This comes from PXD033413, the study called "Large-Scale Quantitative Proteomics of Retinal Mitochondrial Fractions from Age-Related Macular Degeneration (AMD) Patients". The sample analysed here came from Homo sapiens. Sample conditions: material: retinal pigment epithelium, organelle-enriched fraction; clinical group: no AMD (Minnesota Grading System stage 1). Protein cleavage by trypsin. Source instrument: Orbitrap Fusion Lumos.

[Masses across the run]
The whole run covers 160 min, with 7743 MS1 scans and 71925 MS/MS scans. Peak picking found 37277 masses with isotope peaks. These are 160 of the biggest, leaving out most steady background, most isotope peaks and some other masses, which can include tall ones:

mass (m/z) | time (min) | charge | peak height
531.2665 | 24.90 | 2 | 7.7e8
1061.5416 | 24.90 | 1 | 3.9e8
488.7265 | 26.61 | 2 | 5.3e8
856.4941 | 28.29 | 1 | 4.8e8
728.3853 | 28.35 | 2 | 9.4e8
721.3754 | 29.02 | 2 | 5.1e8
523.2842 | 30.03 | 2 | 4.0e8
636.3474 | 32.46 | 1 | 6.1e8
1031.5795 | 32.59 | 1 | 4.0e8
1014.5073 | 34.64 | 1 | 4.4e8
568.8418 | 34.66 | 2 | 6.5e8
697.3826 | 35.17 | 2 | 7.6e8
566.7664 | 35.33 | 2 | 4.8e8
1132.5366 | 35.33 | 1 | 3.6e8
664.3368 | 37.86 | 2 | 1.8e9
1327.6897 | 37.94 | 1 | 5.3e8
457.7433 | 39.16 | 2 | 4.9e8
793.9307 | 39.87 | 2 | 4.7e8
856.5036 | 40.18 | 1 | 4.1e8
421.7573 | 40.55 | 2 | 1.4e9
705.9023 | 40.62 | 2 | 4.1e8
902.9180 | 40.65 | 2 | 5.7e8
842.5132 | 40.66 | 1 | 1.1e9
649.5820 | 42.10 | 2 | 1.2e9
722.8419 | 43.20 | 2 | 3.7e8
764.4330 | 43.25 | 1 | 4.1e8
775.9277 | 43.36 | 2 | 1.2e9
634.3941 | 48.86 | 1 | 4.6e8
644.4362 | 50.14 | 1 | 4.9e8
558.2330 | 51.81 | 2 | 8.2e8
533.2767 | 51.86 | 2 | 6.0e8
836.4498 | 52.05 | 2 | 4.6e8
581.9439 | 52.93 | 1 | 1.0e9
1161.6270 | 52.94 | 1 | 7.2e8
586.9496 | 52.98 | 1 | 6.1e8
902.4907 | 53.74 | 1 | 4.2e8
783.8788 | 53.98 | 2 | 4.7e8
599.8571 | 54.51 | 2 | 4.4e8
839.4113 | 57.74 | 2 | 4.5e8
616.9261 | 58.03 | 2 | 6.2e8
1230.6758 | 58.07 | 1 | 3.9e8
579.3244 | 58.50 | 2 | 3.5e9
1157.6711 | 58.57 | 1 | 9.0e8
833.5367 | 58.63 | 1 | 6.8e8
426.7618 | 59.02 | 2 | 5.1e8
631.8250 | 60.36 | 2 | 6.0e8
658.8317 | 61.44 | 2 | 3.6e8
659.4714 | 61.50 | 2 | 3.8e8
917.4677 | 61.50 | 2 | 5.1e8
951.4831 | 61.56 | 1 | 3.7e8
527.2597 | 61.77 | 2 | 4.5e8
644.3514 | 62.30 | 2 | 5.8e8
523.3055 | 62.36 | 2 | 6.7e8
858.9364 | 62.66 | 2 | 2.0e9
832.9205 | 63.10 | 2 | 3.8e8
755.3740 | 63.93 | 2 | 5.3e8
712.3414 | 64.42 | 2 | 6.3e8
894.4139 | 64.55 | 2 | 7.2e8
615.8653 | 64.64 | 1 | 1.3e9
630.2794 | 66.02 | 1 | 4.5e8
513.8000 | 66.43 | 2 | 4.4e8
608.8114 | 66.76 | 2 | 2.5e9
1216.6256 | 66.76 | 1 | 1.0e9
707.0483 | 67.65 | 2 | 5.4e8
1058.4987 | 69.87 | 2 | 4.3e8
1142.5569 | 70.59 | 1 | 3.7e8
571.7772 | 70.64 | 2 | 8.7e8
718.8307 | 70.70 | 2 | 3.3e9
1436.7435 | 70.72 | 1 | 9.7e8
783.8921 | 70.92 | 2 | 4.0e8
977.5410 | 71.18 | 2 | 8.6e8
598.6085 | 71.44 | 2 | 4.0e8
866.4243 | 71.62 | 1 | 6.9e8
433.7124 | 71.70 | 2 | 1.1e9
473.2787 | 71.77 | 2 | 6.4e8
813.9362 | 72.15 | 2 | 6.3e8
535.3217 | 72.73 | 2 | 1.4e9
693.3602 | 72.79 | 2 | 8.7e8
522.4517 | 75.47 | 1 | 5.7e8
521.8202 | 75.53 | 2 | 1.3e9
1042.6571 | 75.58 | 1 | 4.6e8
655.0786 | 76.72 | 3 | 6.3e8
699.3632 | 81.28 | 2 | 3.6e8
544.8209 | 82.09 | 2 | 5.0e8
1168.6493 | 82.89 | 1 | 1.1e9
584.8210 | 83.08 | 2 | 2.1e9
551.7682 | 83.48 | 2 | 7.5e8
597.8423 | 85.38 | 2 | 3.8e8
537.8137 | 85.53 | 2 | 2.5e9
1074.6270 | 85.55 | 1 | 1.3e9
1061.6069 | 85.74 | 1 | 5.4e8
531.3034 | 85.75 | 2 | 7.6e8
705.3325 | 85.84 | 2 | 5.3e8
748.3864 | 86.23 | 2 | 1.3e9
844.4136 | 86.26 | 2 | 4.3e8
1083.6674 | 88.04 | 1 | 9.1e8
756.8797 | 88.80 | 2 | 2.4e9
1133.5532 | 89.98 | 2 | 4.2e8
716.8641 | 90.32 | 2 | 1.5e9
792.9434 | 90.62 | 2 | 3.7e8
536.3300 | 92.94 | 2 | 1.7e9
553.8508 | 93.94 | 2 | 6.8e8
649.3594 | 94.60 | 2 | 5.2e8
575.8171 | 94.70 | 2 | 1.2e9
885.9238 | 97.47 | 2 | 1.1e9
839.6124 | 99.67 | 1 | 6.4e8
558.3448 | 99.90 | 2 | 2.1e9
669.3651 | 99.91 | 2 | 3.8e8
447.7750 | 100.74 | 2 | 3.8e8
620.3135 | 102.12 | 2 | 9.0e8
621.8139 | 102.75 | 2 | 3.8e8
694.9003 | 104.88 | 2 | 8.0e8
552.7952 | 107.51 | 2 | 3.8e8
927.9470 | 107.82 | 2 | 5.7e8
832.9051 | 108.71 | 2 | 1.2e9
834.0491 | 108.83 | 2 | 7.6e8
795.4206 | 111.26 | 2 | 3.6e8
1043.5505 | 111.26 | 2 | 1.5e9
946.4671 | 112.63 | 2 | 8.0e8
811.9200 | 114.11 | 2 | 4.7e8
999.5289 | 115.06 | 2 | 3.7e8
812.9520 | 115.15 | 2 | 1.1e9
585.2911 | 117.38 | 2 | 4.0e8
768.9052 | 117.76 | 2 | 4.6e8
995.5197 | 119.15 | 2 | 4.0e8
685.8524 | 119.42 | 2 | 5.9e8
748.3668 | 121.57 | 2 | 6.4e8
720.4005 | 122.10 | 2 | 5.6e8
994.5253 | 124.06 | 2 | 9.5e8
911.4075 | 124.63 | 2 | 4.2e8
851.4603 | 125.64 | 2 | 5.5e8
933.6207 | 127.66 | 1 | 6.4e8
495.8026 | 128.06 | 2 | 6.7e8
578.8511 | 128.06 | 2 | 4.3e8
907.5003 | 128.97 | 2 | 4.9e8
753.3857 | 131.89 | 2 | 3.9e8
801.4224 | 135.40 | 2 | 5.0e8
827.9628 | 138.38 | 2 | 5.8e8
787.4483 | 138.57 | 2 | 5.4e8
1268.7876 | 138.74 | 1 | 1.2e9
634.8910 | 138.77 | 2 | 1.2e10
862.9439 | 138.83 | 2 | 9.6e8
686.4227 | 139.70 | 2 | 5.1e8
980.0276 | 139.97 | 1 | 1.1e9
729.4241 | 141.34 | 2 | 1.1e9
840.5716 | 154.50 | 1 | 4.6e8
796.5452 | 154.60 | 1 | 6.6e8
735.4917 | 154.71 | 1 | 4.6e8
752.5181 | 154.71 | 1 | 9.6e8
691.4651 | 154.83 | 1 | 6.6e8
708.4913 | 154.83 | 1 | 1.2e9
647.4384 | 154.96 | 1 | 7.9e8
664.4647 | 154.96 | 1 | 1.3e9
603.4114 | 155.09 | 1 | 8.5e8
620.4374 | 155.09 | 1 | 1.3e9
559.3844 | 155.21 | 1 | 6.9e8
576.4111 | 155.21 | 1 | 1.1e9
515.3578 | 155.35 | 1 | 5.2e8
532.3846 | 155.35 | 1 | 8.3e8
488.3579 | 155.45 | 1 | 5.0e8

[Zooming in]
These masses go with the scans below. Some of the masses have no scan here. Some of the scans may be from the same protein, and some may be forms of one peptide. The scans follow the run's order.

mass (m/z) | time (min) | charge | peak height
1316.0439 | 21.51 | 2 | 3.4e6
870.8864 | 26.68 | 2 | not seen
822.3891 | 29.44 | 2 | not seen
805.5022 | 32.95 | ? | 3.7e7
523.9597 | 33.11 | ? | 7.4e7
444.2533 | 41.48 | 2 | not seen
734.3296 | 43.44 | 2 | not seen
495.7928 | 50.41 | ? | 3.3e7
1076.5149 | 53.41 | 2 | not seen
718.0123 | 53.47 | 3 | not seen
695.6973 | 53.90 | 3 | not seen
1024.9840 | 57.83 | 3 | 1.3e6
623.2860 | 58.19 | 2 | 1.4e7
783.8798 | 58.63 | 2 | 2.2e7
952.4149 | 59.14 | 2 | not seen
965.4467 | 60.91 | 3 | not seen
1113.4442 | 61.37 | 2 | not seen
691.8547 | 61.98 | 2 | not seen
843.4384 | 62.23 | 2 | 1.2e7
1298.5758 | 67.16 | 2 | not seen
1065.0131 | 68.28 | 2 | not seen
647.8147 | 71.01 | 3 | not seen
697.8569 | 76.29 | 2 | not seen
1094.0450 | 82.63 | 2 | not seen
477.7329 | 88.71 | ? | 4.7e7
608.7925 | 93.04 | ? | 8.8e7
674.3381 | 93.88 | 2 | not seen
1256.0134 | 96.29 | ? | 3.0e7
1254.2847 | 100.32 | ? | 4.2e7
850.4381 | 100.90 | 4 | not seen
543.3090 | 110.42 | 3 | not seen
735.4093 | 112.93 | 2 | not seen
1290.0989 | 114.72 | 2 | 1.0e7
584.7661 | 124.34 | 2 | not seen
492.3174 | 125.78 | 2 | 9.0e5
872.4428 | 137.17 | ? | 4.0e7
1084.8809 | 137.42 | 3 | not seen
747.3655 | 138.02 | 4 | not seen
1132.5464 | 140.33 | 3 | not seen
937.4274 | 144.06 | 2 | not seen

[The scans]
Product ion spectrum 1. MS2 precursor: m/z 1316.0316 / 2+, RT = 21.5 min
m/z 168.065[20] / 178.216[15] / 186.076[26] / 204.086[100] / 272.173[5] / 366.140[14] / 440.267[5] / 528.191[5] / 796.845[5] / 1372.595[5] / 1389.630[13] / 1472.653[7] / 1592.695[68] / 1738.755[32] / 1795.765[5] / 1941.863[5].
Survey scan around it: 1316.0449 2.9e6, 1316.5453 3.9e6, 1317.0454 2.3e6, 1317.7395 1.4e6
Explained peaks: no ion series assigned
Best candidate: not identified

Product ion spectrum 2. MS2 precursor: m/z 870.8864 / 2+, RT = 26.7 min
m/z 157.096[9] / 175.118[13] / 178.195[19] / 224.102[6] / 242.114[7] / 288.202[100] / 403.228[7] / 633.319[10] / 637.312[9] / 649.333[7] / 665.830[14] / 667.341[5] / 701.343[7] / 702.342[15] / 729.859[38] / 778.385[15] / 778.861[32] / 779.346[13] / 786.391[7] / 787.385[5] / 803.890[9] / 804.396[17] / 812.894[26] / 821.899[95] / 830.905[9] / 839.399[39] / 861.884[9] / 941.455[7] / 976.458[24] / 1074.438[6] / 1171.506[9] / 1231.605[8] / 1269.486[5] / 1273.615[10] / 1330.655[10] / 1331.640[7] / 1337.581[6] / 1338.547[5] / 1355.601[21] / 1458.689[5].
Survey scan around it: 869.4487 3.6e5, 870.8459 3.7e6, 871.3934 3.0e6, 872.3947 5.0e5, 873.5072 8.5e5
Explained peaks: 288.202: y2, 821.899: prec-H3PO4^2, 839.399: y7-H3PO4, 729.859: y14-H3PO4^2, 976.458: y8-H3PO4, 1355.601: b14-H3PO4, 804.396: b9, 702.342: y6-H3PO4, 778.385: y15-H3PO4^2, 665.830: y12-H3PO4^2, 175.118: y1, 1330.655: y12-H3PO4, 1273.615: y11-H3PO4, 633.319: y5, 637.312: y11-H3PO4^2, 157.096: a2, 861.884: prec-H2O^2, 403.228: y3, 786.391: b9-H2O, 701.343: y13-H3PO4^2, 242.114: b3, 941.455: b10, 649.333: b8-H2O, 224.102: b3-H2O, 1074.438: y8, 1458.689: y14-H3PO4, 1338.547: b13, 667.341: b8
Best candidate: SPGAGPSLHHS[Phospho]TEDLR
Chance of being right: 98%
Protein: Electrogenic sodium bicarbonate cotransporter 4 (SLC4A5, Q9BY07)

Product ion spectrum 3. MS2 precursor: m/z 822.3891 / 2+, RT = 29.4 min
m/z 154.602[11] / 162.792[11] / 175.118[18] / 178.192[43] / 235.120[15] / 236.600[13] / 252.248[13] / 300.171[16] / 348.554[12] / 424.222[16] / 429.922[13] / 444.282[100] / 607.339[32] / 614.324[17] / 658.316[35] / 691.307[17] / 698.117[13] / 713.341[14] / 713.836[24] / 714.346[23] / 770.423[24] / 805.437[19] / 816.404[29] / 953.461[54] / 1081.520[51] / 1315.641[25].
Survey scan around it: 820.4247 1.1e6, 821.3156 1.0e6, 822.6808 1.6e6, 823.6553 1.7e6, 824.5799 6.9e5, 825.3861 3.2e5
Explained peaks: 953.461: y7, 1081.520: y8, 658.316: y10^2, 816.404: y6, 1315.641: y10, 713.836: y11-NH3^2, 175.118: y1, 691.307: b6, 614.324: y4, 235.120: internal-PH
Best candidate: AEQPHQHAMYYLR
Chance of being right: 99%
Protein: Insulin-degrading enzyme (IDE, P14735)

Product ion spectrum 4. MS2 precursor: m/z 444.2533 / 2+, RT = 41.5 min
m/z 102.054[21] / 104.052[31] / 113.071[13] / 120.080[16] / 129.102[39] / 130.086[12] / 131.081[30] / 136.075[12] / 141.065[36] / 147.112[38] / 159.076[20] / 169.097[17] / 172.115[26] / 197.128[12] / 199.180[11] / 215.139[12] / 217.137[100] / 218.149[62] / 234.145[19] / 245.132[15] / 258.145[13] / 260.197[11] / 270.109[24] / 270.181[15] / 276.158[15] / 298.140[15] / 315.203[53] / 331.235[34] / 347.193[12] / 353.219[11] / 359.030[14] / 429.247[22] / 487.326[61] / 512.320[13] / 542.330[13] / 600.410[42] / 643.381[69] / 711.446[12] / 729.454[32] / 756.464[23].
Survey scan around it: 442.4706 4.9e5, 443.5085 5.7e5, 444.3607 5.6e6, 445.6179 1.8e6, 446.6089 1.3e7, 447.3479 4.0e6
Explained peaks: 217.137: a2, 643.381: y6, 218.149: y2, 315.203: y3, 129.102: y1-H2O, 147.112: y1, 104.052: imm M, 756.464: y7, 429.247: y4, 169.097: internal-PA, 245.132: b2, 542.330: y5, 215.139: internal-LT, 197.128: internal-LT-H2O, 130.086: y1-NH3
Best candidate: MLTINPAK
Chance of being right: 99%
Protein: Calcium/calmodulin-dependent protein kinase type II subunit beta (CAMK2B, Q13554) (or a close relative)
Probably mixed in: GTEIGVLAK, charge 2, m/z 444.26; its peaks: 159.076: b2, 331.235: y3, 487.326: y5, 600.410: y6, 729.454: y7

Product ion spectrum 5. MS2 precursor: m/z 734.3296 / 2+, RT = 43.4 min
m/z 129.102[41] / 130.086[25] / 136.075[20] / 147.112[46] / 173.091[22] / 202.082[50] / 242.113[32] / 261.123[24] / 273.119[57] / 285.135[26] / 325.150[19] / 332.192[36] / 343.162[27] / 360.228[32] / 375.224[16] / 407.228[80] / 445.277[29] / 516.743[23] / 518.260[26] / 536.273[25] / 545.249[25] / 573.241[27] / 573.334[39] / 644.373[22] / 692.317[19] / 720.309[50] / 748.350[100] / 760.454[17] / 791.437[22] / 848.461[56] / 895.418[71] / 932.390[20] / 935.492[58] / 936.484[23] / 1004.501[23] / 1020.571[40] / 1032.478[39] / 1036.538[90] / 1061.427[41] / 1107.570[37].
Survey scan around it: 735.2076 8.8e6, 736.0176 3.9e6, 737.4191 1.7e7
Explained peaks: 748.350: y6, 407.228: y3, 895.418: y7, 273.119: b3, 202.082: b2, 720.309: b6, 147.112: y1, 129.102: y1-H2O, 1061.427: b9, 1032.478: y8, 573.241: b5, 518.260: y4-H2O, 285.135: internal-HF, 545.249: a5, 536.273: y4, 130.086: y1-NH3, 261.123: internal-PY, 516.743: y8^2, 932.390: b8, 136.075: imm Y, 692.317: a6
Best candidate: SNAYHFPDEPYK
Chance of being right: 99%
Protein: Ufm1-specific protease 2 (UFSP2, Q9NUQ7)

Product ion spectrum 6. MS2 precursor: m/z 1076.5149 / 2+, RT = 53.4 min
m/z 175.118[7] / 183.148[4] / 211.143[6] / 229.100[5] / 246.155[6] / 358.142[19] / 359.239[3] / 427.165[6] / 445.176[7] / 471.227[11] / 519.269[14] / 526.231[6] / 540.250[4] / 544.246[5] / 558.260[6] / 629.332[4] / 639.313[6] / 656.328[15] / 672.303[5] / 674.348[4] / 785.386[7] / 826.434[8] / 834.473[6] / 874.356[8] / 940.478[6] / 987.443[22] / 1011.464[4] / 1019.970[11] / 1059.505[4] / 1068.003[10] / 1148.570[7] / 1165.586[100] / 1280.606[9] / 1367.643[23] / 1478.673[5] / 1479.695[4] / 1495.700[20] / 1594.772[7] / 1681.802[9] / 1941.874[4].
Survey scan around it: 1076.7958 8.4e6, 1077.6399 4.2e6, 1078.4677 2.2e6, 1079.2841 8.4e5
Explained peaks: 1165.586: y10, 1367.643: y12, 987.443: b9, 1495.700: y13, 358.142: internal-PME, 656.328: y5, 519.269: y4, 1019.970: y18^2, 471.227: b4, 1068.003: prec-NH3^2, 1681.802: y15, 1280.606: y11, 826.434: y7, 175.118: y1, 445.176: internal-PMES, 785.386: b7, 1594.772: y14, 639.313: b6-H2O, 211.143: b2, 940.478: y8, 558.260: b5, 246.155: y2, 544.246: internal-PMESV, 672.303: internal-PMESVQ, 229.100: internal-PM, 540.250: b5-H2O, 1011.464: y18-NH3^2, 1941.874: y17, 183.148: a2, 359.239: y3
Best candidate: IPMESVQSDPQNGIHC[Carbamidomethyl]IAR
Chance of being right: 99%
Protein: Electrogenic sodium bicarbonate cotransporter 4 (SLC4A5, Q9BY07)

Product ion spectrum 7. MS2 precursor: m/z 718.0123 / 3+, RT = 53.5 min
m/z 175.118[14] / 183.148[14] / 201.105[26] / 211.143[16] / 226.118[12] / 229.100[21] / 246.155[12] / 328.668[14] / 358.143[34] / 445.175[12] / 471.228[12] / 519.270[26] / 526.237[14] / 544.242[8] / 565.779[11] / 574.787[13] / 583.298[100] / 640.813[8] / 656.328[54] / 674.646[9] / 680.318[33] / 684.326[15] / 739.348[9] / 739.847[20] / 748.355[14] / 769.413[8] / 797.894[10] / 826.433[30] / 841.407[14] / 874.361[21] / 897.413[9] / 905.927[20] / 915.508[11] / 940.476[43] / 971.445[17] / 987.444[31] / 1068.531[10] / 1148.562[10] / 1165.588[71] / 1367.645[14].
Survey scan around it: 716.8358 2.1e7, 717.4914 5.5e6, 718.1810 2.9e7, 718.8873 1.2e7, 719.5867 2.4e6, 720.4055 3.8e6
The same neutral mass as scan 6, in a different charge state and at about the same time. Shared peaks include that scan's y1, y2, y4, y5, y7, y8, y10 and y12.
Explained peaks: 583.298: y10^2, 1165.588: y10, 656.328: y5, 940.476: y8, 358.143: internal-PME, 680.318: y18^3, 987.444: b9, 826.433: y7, 201.105: internal-PM-CO, 519.270: y4, 229.100: internal-PM, 739.847: y13-NH3^2, 905.927: y16^2, 971.445: y17^2, 211.143: b2, 684.326: y12^2, 328.668: y5^2, 1367.645: y12, 175.118: y1, 841.407: y15^2, 748.355: y13^2, 183.148: a2, 574.787: y10-NH3^2, 471.228: b4, 246.155: y2, 445.175: internal-PMES, 226.118: internal-PQ, 1068.531: y9, 1148.562: y10-NH3, 797.894: y14^2, 739.348: y13-H2O^2, 544.242: internal-PMESV, 769.413: y6, 640.813: y11^2
Best candidate: IPMESVQSDPQNGIHC[Carbamidomethyl]IAR
Chance of being right: 99%
Protein: Electrogenic sodium bicarbonate cotransporter 4 (SLC4A5, Q9BY07)

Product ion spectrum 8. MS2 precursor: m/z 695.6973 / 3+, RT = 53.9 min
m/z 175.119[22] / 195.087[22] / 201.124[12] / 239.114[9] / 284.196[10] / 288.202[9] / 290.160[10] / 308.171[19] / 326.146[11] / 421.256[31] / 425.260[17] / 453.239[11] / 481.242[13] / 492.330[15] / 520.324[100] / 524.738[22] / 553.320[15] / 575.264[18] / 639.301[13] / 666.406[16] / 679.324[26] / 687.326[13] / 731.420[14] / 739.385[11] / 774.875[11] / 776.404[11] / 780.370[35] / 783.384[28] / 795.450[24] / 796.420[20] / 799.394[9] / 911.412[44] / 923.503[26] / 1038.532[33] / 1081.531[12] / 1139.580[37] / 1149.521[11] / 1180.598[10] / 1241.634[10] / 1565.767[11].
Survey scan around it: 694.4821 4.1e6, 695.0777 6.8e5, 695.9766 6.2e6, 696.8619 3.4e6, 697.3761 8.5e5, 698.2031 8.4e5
Explained peaks: 520.324: b5, 1139.580: y9, 1038.532: y8, 421.256: b4, 783.384: y13^2, 923.503: y7, 795.450: y6, 195.087: b2, 175.119: y1, 308.171: b3, 425.260: y3, 666.406: y5, 553.320: y4, 492.330: a5, 731.420: b7, 1565.767: y13, 326.146: internal-PNN, 774.875: y13-NH3^2, 290.160: b3-H2O, 284.196: internal-GLL, 288.202: y2
Best candidate: HGLLVPNNTTDQELQHIR
Chance of being right: 99%
Protein: Eukaryotic translation initiation factor 6 (EIF6, P56537)
Probably mixed in: LETHMTPEMFR, charge 2, m/z 696.32; its peaks: 481.242: b4, 679.324: y5, 780.370: y6, 911.412: y7, 1149.521: y9

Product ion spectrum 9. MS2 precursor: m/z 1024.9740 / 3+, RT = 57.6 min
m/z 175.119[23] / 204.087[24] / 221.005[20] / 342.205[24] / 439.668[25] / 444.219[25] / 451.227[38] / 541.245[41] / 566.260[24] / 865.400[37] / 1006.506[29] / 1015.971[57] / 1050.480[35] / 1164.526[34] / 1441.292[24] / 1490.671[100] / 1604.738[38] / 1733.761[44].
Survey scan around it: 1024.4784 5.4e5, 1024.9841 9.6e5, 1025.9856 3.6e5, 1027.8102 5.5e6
Explained peaks: no ion series assigned
Best candidate: unidentified

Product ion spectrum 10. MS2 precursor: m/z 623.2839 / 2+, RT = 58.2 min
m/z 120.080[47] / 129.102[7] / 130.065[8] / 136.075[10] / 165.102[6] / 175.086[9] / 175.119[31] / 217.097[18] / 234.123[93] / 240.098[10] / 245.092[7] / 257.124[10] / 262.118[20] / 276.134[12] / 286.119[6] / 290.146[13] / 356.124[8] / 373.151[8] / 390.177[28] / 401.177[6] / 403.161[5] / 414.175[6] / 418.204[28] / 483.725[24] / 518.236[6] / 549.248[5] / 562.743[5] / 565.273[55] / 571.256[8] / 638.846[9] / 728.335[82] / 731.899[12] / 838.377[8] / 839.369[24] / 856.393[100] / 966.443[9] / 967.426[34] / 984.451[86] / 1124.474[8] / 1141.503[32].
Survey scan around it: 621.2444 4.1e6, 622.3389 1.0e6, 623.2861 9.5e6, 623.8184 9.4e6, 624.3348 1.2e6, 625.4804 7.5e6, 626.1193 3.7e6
Explained peaks: 856.393: y6, 234.123: a2, 984.451: y7, 728.335: y5, 565.273: y4, 120.080: imm F, 967.426: y7-NH3, 175.119: y1, 418.204: y3, 390.177: b3, 839.369: y6-NH3, 483.725: y7-H2O^2, 262.118: b2, 290.146: y2, 276.134: internal-FQ, 136.075: imm Y, 257.124: internal-QQ, 966.443: y7-H2O, 838.377: y6-H2O, 373.151: b3-NH3, 245.092: b2-NH3, 518.236: b4, 401.177: y3-NH3
Best candidate: NFQQYFQDR
Chance of being right: 99%
Protein: Lipase maturation factor 1 (LMF1, Q96S06)

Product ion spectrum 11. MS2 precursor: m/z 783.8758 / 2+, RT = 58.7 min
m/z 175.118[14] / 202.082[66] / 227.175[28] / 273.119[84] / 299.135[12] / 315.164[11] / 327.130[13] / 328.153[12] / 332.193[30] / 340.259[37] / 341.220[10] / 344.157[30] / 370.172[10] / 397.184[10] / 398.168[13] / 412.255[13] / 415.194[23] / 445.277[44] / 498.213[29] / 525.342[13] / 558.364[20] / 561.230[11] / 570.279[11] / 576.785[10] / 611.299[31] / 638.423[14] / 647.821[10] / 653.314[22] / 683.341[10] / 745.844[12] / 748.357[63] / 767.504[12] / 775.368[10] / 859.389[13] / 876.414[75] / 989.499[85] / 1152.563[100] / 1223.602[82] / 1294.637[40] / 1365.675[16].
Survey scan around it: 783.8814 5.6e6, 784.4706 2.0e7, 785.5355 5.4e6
Explained peaks: 1152.563: y8, 989.499: y7, 273.119: b3, 1223.602: y9, 876.414: y6, 202.082: b2, 748.357: y5, 1294.637: y10, 611.299: y4, 344.157: b4, 498.213: y3, 415.194: b5, 1365.675: y11, 175.118: y1, 327.130: b4-NH3, 859.389: y6-NH3, 398.168: b5-NH3, 561.230: b6-NH3, 397.184: b5-H2O, 775.368: prec-NH3^2, 683.341: y11^2, 576.785: y8^2, 647.821: y10^2
Best candidate: SNAAAYLQHLC[Carbamidomethyl]YR
Chance of being right: 99%
Protein: Catenin delta-1 (CTNND1, O60716)

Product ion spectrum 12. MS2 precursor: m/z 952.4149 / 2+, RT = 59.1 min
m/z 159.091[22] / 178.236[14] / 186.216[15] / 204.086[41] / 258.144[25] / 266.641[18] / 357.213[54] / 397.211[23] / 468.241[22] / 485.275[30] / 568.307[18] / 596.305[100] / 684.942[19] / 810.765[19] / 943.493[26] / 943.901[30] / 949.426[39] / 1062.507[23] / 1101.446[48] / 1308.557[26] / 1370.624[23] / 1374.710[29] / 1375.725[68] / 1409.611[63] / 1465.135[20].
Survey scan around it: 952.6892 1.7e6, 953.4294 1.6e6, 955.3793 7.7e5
Explained peaks: 1409.611: y12, 949.426: y8, 943.901: prec-NH3^2, 1308.557: y11, 258.144: y2-H2O, 1062.507: y9, 159.091: imm W
Best candidate: WNGHTDMID[Dehydrated]QDGLYEK
Chance of being right: 20%
Also possible: WNGHTDMIDQD[Dehydrated]GLYEK (prob. 20%)
Positional isomers that this scan does not fully resolve.
Protein: Prenylcysteine oxidase 1 (PCYOX1, Q9UHG3), if the peptide is right

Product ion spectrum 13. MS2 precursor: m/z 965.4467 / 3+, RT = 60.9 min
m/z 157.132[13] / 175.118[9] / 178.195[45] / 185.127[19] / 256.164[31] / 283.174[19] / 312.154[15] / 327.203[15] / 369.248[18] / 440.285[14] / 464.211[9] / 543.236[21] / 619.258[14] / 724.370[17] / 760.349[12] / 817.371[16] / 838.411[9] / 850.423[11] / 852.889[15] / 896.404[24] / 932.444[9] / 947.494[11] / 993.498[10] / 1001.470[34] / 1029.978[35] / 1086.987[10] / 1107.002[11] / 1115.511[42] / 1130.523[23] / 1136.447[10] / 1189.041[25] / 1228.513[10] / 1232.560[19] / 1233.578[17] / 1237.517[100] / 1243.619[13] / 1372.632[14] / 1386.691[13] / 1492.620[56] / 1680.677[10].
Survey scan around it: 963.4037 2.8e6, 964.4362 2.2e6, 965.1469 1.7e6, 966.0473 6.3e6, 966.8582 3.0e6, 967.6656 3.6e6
Explained peaks: 1237.517: y15, 1115.511: y27^2, 1029.978: y25^2, 1001.470: y24^2, 1189.041: y28^2, 896.404: y22^2, 1232.560: y29^2, 283.174: internal-PGK, 817.371: y20^2, 312.154: b3-H2O, 852.889: y21^2, 619.258: y15^2, 760.349: y18^2, 1107.002: y27-NH3^2, 1086.987: y26^2, 175.118: y1
Best candidate: ESLTSFGNGPLSAGGPGKPGGGGGGSGSSSMSR
Chance of being right: 90%
Protein: Inositol 1,4,5-trisphosphate-gated calcium channel ITPR1 (ITPR1, Q14643)

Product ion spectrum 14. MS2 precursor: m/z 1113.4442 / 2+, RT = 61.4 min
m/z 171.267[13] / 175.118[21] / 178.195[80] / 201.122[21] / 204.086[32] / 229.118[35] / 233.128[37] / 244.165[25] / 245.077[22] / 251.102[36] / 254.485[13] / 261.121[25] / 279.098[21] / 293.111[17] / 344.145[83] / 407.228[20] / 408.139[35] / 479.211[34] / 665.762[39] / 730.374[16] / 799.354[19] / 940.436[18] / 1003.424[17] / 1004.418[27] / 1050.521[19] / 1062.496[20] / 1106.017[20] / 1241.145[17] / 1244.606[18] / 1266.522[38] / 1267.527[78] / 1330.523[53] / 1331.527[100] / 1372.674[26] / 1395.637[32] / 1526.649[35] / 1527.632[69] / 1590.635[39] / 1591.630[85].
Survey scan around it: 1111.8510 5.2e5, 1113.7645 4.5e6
Explained peaks: 344.145: b3, 1330.523: y12, 665.762: y12^2, 1590.635: y14, 1266.522: y12-CH4SO, 1526.649: y14-CH4SO, 229.118: b2, 408.139: internal-EDY, 244.165: y2, 201.122: a2, 407.228: y3, 799.354: y7, 1003.424: y9
Best candidate: VEDYEPYPDDGM[Oxidation]GYGDYPK
Chance of being right: 90%
Protein: NADH dehydrogenase [ubiquinone] 1 beta subcomplex subunit 8, mitochondrial (NDUFB8, O95169)

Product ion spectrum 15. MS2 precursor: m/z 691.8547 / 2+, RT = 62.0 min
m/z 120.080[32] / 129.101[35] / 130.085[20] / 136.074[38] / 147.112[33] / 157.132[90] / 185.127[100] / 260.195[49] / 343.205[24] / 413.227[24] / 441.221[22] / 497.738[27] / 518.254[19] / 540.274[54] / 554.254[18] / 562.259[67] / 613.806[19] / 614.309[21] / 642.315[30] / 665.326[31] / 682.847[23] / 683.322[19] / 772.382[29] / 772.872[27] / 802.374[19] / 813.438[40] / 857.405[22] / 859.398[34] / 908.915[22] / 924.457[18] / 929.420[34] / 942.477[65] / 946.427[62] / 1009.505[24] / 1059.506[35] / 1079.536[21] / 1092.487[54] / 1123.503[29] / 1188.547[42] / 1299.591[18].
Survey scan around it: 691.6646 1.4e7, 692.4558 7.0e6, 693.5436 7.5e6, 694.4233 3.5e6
Explained peaks: 562.259: b10^2, 942.477: y8, 540.274: y9^2, 260.195: y2, 813.438: y7, 129.101: a2, 147.112: y1, 120.080: imm F, 642.315: y11^2, 1123.503: b10, 497.738: b9^2, 413.227: a4, 682.847: prec-H2O^2, 857.405: b8, 441.221: b4, 1079.536: y9, 614.309: y10^2 M+1, 130.085: y1-NH3, 613.806: y10^2, 924.457: y8-H2O
Best candidate: VGFHESLSHELK
Chance of being right: 99%
Protein: Retinol dehydrogenase 10 (RDH10, Q8IZV5)

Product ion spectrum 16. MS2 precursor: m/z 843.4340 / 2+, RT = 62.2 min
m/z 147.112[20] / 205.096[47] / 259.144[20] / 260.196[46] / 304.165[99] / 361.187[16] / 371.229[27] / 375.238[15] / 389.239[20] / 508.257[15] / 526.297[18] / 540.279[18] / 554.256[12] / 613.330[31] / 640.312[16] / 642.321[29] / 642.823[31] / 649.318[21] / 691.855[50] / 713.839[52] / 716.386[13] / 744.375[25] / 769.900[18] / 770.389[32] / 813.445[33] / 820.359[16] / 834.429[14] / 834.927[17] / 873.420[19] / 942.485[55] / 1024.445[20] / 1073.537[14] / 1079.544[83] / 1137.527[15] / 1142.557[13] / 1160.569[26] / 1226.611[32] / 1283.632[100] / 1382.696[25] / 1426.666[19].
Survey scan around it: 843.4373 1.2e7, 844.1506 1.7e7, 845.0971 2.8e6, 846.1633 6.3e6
Against scan 15, this peptide measures about 303.16 Da heavier. Shared peaks include scan 15's y1, y2, y7, y8, y9, y9^2 and y11^2. Moved by the same mass, divided by the ion's charge: that scan's b4 to 744.375 (b7 here), b8 to 1160.569 (b11 here), b9^2 to 649.318 (b12^2 here), b10 to 1426.666 (b13 here), b10^2 to 713.839 (b13^2 here).
Explained peaks: 1283.632: y11, 304.165: b3, 1079.544: y9, 942.485: y8, 713.839: b13^2, 691.855: y12^2, 205.096: b2, 260.196: y2, 813.445: y7, 1226.611: y10, 613.330: y5, 642.823: y11^2 M+1, 642.321: y11^2, 371.229: y3-H2O, 1160.569: b11, 744.375: b7, 1382.696: y12, 649.318: b12^2, 147.112: y1, 389.239: y3, 873.420: b8, 1426.666: b13, 540.279: y9^2, 526.297: y4, 769.900: y14^2, 834.927: prec-NH3^2, 640.312: b12-H2O^2, 1073.537: b10, 834.429: prec-H2O^2, 716.386: a7, 1142.557: b11-H2O
Best candidate: FGVVGFHESLSHELK
Chance of being right: 99%
Protein: Retinol dehydrogenase 10 (RDH10, Q8IZV5)

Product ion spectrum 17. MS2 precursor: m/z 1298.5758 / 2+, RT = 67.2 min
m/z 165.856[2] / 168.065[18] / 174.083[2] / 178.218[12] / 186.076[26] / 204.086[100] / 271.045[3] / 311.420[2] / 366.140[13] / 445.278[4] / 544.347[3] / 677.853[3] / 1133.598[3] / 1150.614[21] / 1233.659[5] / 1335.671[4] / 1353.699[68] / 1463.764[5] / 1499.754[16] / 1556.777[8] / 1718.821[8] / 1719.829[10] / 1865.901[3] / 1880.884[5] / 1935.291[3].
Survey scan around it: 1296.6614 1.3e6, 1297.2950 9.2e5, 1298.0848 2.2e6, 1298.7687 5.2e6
Explained peaks: 204.086: oxonium HexNAc, 1353.699: Y1, 186.076: oxonium HexNAc-H2O, 1150.614: Y0, 168.065: oxonium HexNAc-2H2O, 1499.754: Y1+Fuc, 366.140: oxonium HexHexNAc, 1719.829: Y3 M+1, 1556.777: Y2, 1718.821: Y3, 1880.884: Y4, 445.278: y4, 544.347: y5
Best candidate: YN[Glycan:HexNAc4Hex3Fuc1]LSEVLQGK via the M+1 peak
Chance of being right: 90%
Protein: Isoform 3 of Aspartyl/asparaginyl beta-hydroxylase (ASPH, Q12797-3) (or a close relative)

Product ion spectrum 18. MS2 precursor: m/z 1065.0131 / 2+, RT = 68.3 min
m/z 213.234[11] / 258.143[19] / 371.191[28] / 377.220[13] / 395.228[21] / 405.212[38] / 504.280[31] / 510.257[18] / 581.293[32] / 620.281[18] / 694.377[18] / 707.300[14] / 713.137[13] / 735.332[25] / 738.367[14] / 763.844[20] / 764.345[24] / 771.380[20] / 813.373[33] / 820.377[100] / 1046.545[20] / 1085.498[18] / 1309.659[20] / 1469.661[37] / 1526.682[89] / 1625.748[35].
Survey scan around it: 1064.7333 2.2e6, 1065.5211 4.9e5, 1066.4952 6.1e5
Explained peaks: 820.377: y7, 1526.682: y15, 405.212: b4, 1469.661: y14, 1625.748: y16, 813.373: y16^2, 504.280: b5, 735.332: y14^2, 764.345: y15^2 M+1, 1309.659: b14, 763.844: y15^2, 258.143: b3, 1085.498: y10, 377.220: a4
Best candidate: SGLFVVGPESAGAHPGPAC[Carbamidomethyl]YR
Chance of being right: 90%
Protein: 5-oxoprolinase (OPLAH, O14841)

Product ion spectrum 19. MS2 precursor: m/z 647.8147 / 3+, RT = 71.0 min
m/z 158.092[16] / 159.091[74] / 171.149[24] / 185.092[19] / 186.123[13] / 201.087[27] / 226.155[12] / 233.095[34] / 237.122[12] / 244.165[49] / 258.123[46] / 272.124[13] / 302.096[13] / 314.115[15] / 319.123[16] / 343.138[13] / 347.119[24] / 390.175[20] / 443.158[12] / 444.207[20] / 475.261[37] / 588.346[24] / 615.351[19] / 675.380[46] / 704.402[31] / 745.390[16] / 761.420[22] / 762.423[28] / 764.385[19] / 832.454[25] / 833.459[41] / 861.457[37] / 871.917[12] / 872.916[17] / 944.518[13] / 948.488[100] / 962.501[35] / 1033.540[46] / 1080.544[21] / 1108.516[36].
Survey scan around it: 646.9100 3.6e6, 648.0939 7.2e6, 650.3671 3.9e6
Explained peaks: no ion series assigned
Best candidate: unassigned

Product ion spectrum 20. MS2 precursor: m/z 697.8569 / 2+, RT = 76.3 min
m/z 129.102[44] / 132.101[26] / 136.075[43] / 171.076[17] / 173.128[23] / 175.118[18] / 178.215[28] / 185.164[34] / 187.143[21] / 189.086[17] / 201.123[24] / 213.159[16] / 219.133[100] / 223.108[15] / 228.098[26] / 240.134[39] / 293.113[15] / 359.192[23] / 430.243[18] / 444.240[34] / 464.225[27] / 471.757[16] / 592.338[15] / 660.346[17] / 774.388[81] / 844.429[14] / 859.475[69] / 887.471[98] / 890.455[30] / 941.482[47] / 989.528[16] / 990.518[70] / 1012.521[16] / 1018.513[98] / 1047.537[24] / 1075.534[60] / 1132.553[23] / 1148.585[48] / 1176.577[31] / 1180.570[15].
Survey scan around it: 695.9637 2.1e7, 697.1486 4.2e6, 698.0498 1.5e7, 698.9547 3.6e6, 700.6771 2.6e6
Explained peaks: 219.133: y2, 1018.513: b9, 887.471: b8, 774.388: b7, 990.518: a9, 859.475: a8, 1075.534: b10, 1148.585: a11, 136.075: imm Y, 444.240: b8^2, 1176.577: b11, 464.225: b4, 132.101: y1, 1047.537: a10, 201.123: y2-H2O, 359.192: y4-H2O, 660.346: b6, 189.086: internal-TS, 171.076: internal-TS-H2O, 223.108: a2
Best candidate: YSGRPVNLMGTSL
Chance of being right: 99%
Protein: CDK5 regulatory subunit-associated protein 3 (CDK5RAP3, Q96JB5)

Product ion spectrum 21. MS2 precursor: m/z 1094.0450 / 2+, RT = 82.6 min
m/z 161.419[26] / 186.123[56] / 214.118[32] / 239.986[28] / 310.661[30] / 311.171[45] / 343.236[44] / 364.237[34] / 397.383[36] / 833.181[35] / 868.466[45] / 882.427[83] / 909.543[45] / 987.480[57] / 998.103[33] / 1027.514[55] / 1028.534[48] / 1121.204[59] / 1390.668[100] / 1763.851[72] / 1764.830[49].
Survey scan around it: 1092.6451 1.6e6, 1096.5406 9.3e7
Explained peaks: 1390.668: y11, 882.427: y14^2, 1763.851: y14, 987.480: y16^2, 186.123: a2, 1027.514: y8, 311.171: b3, 214.118: b2
Best candidate: NVPLPEFPEHPFQEEHLK
Chance of being right: 90%
Protein: Insulin-degrading enzyme (IDE, P14735)

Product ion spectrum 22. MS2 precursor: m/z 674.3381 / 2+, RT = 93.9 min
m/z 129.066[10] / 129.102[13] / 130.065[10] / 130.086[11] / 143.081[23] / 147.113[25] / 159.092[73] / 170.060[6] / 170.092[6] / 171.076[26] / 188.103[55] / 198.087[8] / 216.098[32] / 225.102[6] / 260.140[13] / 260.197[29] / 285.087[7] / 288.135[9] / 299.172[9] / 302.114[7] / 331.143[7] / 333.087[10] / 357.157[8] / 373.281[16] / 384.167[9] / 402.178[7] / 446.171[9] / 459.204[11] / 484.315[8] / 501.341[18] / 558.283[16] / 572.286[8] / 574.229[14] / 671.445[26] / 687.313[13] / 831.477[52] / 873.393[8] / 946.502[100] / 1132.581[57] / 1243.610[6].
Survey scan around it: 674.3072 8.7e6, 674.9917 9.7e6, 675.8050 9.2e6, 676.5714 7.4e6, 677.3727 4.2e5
Explained peaks: 946.502: y8, 159.092: imm W, 1132.581: y9, 188.103: a2, 831.477: y7, 216.098: b2, 260.197: y2, 671.445: y6, 147.113: y1, 501.341: y4, 558.283: y9-NH3^2, 373.281: y3, 129.102: y1-H2O, 260.140: internal-TW-CO, 459.204: internal-C[Carbamidomethyl]GLQ, 130.086: y1-NH3, 333.087: internal-DC[Carbamidomethyl]G, 446.171: internal-DC[Carbamidomethyl]GL, 299.172: internal-GLQ, 384.167: b3-H2O, 288.135: internal-TW, 484.315: y4-NH3, 198.087: b2-H2O, 402.178: b3, 331.143: internal-C[Carbamidomethyl]GL, 302.114: internal-WD
Best candidate: NTWDC[Carbamidomethyl]GLQILK
Chance of being right: 99%
Protein: Tricarboxylate transport protein, mitochondrial (SLC25A1, P53007)

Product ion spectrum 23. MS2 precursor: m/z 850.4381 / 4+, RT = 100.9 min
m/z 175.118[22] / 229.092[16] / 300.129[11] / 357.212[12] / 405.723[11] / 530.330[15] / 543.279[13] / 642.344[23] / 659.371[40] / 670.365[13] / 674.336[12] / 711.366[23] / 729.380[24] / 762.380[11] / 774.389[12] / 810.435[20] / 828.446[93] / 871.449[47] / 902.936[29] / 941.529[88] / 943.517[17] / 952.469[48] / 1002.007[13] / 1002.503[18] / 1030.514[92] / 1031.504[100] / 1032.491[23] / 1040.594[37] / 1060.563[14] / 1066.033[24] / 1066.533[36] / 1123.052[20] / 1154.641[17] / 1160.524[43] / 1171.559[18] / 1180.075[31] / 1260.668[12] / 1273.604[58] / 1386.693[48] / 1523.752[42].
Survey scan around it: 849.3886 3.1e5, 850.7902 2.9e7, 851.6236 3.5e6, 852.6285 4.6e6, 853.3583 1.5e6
Explained peaks: 828.446: b8, 1030.514: y18^2, 941.529: b9, 1273.604: y10, 952.469: y16^2, 1386.693: y11, 871.449: y7, 1160.524: y9, 1523.752: y12, 659.371: y5, 1040.594: b10, 1066.533: y19^2 M+1, 1180.075: y21^2, 902.936: y15^2, 1066.033: y19^2, 729.380: b7, 642.344: b6, 711.366: b7-H2O, 175.118: y1, 1123.052: y20^2, 810.435: b8-H2O, 1171.559: y21-NH3^2, 1002.503: y17^2 M+1, 1154.641: b11, 229.092: internal-NN, 530.330: y4, 670.365: b13^2, 1002.007: y17^2, 543.279: b5, 357.212: b3, 300.129: internal-NNA, 762.380: y12^2, 405.723: b8-H2O^2
Best candidate: KEVGEVSVLVNNAGVVSGHHLLEC[Carbamidomethyl]PDELIER
Chance of being right: 99%
Protein: Retinol dehydrogenase 10 (RDH10, Q8IZV5)

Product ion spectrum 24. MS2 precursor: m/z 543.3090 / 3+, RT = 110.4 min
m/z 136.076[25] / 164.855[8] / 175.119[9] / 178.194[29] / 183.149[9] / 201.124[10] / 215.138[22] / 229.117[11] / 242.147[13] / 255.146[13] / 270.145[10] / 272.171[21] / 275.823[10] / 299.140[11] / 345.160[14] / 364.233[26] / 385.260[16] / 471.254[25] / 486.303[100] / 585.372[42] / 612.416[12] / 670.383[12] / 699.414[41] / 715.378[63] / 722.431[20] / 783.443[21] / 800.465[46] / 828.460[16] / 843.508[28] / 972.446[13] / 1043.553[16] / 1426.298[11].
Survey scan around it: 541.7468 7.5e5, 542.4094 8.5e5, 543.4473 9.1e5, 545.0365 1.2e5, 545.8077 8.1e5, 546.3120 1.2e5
Explained peaks: 486.303: y4, 715.378: b6, 800.465: y7, 585.372: y5, 699.414: y6, 471.254: b4, 215.138: internal-LT, 783.443: y7-NH3, 272.171: y2, 1043.553: b9, 385.260: y3, 828.460: b7, 255.146: y2-NH3, 201.124: internal-VT, 175.119: y1
Best candidate: KN[Deamidated]NLPFLTNVTLPR
Chance of being right: 55%
Also possible: KNN[Deamidated]LPFLTNVTLPR (prob. 40%)
Positional isomers that this scan does not fully resolve.
Protein: Acyl-CoA:lysophosphatidylglycerol acyltransferase 1 (LPGAT1, Q92604)

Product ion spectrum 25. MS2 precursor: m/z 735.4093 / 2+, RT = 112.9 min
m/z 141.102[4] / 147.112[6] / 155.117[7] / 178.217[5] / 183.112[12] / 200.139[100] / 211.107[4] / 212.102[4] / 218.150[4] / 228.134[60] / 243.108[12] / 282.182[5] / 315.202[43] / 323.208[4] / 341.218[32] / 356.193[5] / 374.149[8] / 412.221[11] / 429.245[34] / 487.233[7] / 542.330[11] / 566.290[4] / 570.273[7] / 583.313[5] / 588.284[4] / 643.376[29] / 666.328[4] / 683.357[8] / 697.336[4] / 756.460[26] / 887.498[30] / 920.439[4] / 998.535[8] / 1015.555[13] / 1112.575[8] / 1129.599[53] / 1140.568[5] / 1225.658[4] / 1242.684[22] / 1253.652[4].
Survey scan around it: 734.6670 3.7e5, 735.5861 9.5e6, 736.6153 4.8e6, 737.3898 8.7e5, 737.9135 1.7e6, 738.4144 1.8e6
Against scan 4, this peptide measures about 582.31 Da heavier. Shared peaks include that scan's y1, y2, y3, y4, y5, y6 and y7.
Explained peaks: 200.139: a2, 228.134: b2, 1129.599: y10, 315.202: y3, 429.245: y4, 341.218: b3, 887.498: y8, 643.376: y6, 756.460: y7, 1242.684: y11, 1015.555: y9, 243.108: internal-NQ, 542.330: y5, 412.221: y4-NH3, 998.535: y9-NH3, 374.149: internal-NQM, 1112.575: y10-NH3, 487.233: internal-INQM, 147.112: y1, 356.193: internal-INQ, 583.313: b5, 323.208: b3-H2O, 1225.658: y11-NH3, 212.102: internal-NP, 218.150: y2, 697.336: b6-NH3, 566.290: b5-NH3, 211.107: b2-NH3
Best candidate: NLINQMLTINPAK
Chance of being right: 99%
Protein: Calcium/calmodulin-dependent protein kinase type II subunit beta (CAMK2B, Q13554) (or a close relative)

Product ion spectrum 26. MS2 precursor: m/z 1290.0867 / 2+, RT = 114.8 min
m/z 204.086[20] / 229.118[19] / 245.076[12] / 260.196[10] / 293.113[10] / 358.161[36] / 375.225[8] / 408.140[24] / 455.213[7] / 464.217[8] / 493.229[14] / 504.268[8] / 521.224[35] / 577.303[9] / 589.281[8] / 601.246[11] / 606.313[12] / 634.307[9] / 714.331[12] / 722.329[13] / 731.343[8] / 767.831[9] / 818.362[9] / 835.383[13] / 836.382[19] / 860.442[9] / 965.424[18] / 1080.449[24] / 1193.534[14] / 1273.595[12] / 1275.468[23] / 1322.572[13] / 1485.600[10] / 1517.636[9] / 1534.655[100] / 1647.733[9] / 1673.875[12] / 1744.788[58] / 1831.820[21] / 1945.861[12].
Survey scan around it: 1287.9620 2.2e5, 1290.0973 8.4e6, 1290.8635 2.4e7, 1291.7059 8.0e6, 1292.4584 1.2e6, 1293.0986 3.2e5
Explained peaks: 1534.655: y13, 1744.788: y15, 358.161: b3, 521.224: b4, 1080.449: y9, 408.140: internal-DEY, 1831.820: y16, 836.382: y7, 229.118: b2, 965.424: y8, 493.229: a4, 1193.534: y10, 1322.572: y11, 835.383: b7, 606.313: a5, 1945.861: y17, 245.076: internal-DE, 293.113: internal-EY, 260.196: y2, 767.831: y13^2, 1517.636: y13-NH3, 818.362: b7-NH3, 634.307: b5, 1647.733: y14, 375.225: y3, 504.268: y4, 455.213: internal-LPDE
Best candidate: LDEYLNSPLPDEIDENSMEDIK
Chance of being right: 99%
Protein: Chloride intracellular channel protein 4 (CLIC4, Q9Y696)

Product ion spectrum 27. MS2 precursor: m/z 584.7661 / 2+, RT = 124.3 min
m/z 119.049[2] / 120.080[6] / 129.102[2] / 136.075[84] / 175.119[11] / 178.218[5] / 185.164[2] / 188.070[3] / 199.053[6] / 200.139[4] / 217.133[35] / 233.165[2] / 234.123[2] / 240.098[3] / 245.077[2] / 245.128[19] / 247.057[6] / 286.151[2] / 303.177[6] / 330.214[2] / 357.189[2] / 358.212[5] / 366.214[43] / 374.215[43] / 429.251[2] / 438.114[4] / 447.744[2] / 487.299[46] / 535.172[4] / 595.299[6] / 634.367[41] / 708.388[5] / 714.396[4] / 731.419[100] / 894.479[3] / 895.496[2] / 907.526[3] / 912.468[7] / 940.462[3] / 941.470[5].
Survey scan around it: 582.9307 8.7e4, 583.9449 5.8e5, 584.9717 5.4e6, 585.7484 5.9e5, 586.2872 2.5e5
Explained peaks: 731.419: y6, 136.075: imm Y, 487.299: y4, 366.214: y6^2, 374.215: y3, 634.367: y5, 217.133: internal-PF-CO, 245.128: internal-PF, 175.119: y1, 303.177: y2, 120.080: imm F, 247.057: a2, 358.212: internal-PFI, 438.114: b3, 714.396: y6-NH3, 535.172: b4, 894.479: y7, 357.189: y3-NH3, 447.744: y7^2, 286.151: y2-NH3, 429.251: internal-PFIA
Best candidate: C[Pyro-carbamidomethyl]MYPFIAQR
Chance of being right: 75%
Protein: Retinol dehydrogenase 10 (RDH10, Q8IZV5), if the peptide is right

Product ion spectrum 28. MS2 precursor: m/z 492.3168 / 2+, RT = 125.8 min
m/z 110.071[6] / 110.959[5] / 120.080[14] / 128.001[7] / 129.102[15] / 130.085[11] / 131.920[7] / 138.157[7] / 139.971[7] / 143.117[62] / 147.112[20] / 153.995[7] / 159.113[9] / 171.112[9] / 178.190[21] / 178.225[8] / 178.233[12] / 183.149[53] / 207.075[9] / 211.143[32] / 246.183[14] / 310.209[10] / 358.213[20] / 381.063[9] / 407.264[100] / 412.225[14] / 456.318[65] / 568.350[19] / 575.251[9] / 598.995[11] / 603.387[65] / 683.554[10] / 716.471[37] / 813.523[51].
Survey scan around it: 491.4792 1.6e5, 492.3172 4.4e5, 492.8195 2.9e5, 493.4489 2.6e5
Explained peaks: 407.264: y7^2, 456.318: y4, 603.387: y5, 143.117: a2, 183.149: internal-LP-CO, 813.523: y7, 716.471: y6, 211.143: internal-LP, 358.213: internal-PLF, 147.112: y1, 568.350: internal-PLFPL, 129.102: y1-H2O, 120.080: imm F, 246.183: y2, 130.085: y1-NH3, 171.112: b2
Best candidate: GLPLFPLVK
Chance of being right: 99%
Protein: Insulin-degrading enzyme (IDE, P14735)

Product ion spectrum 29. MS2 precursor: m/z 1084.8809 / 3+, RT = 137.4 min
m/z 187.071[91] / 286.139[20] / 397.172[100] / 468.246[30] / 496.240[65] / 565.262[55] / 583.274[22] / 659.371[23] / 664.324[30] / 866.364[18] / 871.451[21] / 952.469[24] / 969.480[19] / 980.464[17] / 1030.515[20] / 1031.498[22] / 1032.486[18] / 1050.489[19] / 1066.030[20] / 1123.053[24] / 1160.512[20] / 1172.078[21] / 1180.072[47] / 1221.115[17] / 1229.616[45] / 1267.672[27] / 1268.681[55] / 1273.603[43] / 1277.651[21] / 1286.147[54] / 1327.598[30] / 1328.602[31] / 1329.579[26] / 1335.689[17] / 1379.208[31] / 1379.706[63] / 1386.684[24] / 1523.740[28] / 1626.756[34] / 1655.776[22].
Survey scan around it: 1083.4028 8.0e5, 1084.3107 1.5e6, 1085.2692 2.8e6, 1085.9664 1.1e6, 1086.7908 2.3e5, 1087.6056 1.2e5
Relative to scan 23, this peptide measures about 146.10 Da lighter. Shared peaks include scan 23's y10, y11, y12, y16^2, y18^2, y19^2, y20^2 and y21^2. Moved by the same mass: that scan's b5 to 397.172 (b4 here), b6 to 496.240 (b5 here), b7 to 583.274 (b6 here).
Explained peaks: 397.172: b4, 187.071: internal-GE, 496.240: b5, 1379.706: y25^2 M+1, 565.262: b6-H2O, 1286.147: y23^2, 1180.072: y21^2, 1229.616: y22^2, 1273.603: y10, 1379.208: y25^2, 468.246: a5, 664.324: b7-H2O, 1523.740: y12, 1123.053: y20^2, 952.469: y16^2, 1386.684: y11, 659.371: y5, 583.274: b6, 1031.498: y8, 871.451: y7, 1277.651: y23-NH3^2, 1030.515: y18^2, 1066.030: y19^2, 1160.512: y9, 286.139: internal-VGE, 1335.689: y24^2, 1221.115: y22-NH3^2
Best candidate: [Glu->pyro-Glu]-EVGEVSVLVNNAGVVSGHHLLEC[Carbamidomethyl]PDELIER
Chance of being right: 70%
Protein: Retinol dehydrogenase 10 (RDH10, Q8IZV5), if the peptide is right

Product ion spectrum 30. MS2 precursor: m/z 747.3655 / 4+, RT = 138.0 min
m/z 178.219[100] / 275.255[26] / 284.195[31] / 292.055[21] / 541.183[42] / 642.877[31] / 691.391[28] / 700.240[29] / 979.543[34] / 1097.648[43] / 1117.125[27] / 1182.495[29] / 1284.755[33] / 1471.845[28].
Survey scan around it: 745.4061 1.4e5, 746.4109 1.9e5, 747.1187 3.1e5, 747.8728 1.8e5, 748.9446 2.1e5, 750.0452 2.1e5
Explained peaks: 541.183: b4, 979.543: y9, 1182.495: b11
Best candidate: DC[Carbamidomethyl]HQPGTSGEIWSIFYKPSTSISIFK via the M+1 peak
Chance of being right: 60%
Protein: Kremen protein 1 (KREMEN1, Q96MU8), if the peptide is right

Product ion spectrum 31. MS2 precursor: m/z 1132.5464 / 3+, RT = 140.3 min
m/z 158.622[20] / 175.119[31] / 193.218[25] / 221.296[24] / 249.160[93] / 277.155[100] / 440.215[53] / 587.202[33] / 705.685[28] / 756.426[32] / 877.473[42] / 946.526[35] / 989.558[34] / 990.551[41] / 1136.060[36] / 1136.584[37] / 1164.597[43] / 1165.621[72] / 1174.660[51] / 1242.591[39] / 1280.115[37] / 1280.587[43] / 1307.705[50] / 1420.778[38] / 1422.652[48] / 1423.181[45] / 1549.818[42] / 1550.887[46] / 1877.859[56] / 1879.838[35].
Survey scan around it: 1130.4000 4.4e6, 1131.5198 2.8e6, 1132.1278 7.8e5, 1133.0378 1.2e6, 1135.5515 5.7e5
Explained peaks: 277.155: b2, 249.160: a2, 1165.621: y10, 440.215: b3, 1307.705: y12, 1420.778: y13, 1280.115: y24^2, 175.119: y1
Best candidate: LYYLNGIEC[Carbamidomethyl]AASAMEMSAIAAHNAALLAYHR
Chance of being right: 60%
Protein: Prenylcysteine oxidase 1 (PCYOX1, Q9UHG3), if the peptide is right

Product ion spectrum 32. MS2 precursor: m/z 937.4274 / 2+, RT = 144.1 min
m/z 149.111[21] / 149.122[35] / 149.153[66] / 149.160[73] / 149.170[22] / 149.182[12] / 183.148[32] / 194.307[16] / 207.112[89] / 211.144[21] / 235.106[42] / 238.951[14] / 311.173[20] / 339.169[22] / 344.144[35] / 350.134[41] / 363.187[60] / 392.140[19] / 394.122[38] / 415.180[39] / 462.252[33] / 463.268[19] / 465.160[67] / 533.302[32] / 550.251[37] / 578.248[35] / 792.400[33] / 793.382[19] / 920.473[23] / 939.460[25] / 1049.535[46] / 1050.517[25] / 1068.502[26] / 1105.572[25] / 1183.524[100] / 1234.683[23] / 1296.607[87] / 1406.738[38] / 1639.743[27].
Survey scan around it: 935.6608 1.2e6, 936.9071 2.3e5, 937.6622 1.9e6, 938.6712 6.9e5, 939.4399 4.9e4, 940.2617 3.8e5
Explained peaks: 1183.524: y10, 207.112: a2, 1296.607: y11, 465.160: b4, 363.187: y3, 235.106: b2, 350.134: b3, 394.122: internal-YDD, 550.251: a5, 344.144: internal-DDL, 578.248: b5, 792.400: y7, 462.252: y4, 533.302: y5, 1639.743: y14, 1068.502: y9, 939.460: y8
Best candidate: AYDDLLDEFMQAVTDK
Chance of being right: 99%
Protein: NADP-dependent malic enzyme, mitochondrial (ME3, Q16798)

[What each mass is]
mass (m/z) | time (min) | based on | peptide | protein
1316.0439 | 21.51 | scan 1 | unlabelled | -
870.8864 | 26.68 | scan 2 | SPGAGPSLHHS[Phospho]TEDLR | SLC4A5
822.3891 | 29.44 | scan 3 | AEQPHQHAMYYLR | IDE
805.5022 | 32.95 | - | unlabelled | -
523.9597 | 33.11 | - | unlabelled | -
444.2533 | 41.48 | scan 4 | MLTINPAK | CAMK2B (or a close relative)
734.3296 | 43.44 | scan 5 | SNAYHFPDEPYK | UFSP2
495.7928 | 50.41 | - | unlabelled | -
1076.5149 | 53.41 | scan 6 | IPMESVQSDPQNGIHC[Carbamidomethyl]IAR | SLC4A5
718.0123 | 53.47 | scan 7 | IPMESVQSDPQNGIHC[Carbamidomethyl]IAR | SLC4A5
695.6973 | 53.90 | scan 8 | HGLLVPNNTTDQELQHIR | EIF6
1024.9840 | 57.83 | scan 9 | unlabelled | -
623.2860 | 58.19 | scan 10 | NFQQYFQDR | LMF1
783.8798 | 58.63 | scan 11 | SNAAAYLQHLC[Carbamidomethyl]YR | CTNND1
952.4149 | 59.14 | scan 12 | WNGHTDMID[Dehydrated]QDGLYEK (only a guess) | PCYOX1, if the peptide is right
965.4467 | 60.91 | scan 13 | ESLTSFGNGPLSAGGPGKPGGGGGGSGSSSMSR | ITPR1
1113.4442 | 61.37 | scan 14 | VEDYEPYPDDGM[Oxidation]GYGDYPK | NDUFB8
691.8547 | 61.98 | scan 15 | VGFHESLSHELK | RDH10
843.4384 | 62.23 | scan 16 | FGVVGFHESLSHELK | RDH10
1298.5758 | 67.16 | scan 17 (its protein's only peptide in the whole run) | YN[Glycan:HexNAc4Hex3Fuc1]LSEVLQGK via the M+1 peak | ASPH (or a close relative) (rests on one peptide)
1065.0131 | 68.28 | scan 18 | SGLFVVGPESAGAHPGPAC[Carbamidomethyl]YR | OPLAH
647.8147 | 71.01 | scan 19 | unlabelled | -
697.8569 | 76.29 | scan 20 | YSGRPVNLMGTSL | CDK5RAP3
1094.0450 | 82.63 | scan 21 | NVPLPEFPEHPFQEEHLK | IDE
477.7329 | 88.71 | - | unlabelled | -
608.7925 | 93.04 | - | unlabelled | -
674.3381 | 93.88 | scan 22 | NTWDC[Carbamidomethyl]GLQILK | SLC25A1
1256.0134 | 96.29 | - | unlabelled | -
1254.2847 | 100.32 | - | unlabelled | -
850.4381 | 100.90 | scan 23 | KEVGEVSVLVNNAGVVSGHHLLEC[Carbamidomethyl]PDELIER | RDH10
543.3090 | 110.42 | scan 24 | KN[Deamidated]NLPFLTNVTLPR (site uncertain) | LPGAT1
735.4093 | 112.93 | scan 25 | NLINQMLTINPAK | CAMK2B (or a close relative)
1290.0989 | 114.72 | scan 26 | LDEYLNSPLPDEIDENSMEDIK | CLIC4
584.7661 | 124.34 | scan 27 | C[Pyro-carbamidomethyl]MYPFIAQR (uncertain) | RDH10, if the peptide is right
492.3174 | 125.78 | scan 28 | GLPLFPLVK | IDE
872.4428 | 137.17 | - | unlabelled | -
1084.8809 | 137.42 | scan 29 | [Glu->pyro-Glu]-EVGEVSVLVNNAGVVSGHHLLEC[Carbamidomethyl]PDELIER (uncertain) | RDH10, if the peptide is right
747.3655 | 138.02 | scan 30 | DC[Carbamidomethyl]HQPGTSGEIWSIFYKPSTSISIFK via the M+1 peak (uncertain) | KREMEN1, if the peptide is right
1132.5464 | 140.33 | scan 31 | LYYLNGIEC[Carbamidomethyl]AASAMEMSAIAAHNAALLAYHR (uncertain) | PCYOX1, if the peptide is right
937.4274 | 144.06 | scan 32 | AYDDLLDEFMQAVTDK | ME3

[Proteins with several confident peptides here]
- Scans 2, 6 and 7: 2 peptides of Electrogenic sodium bicarbonate cotransporter 4 (SLC4A5, Q9BY07). These scans cover residues 245-260 and 1109-1127 of its 1137 residues.
- Scans 3, 21 and 28: 3 peptides of Insulin-degrading enzyme (IDE, P14735). These scans cover residues 282-299, 675-687 and 1001-1009 of its 1019 residues.
- Scans 4 and 25: 2 peptides of Calcium/calmodulin-dependent protein kinase type II subunit beta (CAMK2B, Q13554). These scans cover residues 247-259 of its 666 residues. Each could also come from a close relative.
- Scans 15, 16 and 23: 3 peptides of Retinol dehydrogenase 10 (RDH10, Q8IZV5). These scans cover residues 134-164 and 215-229 of its 341 residues. Scans 27 and 29 may belong here too.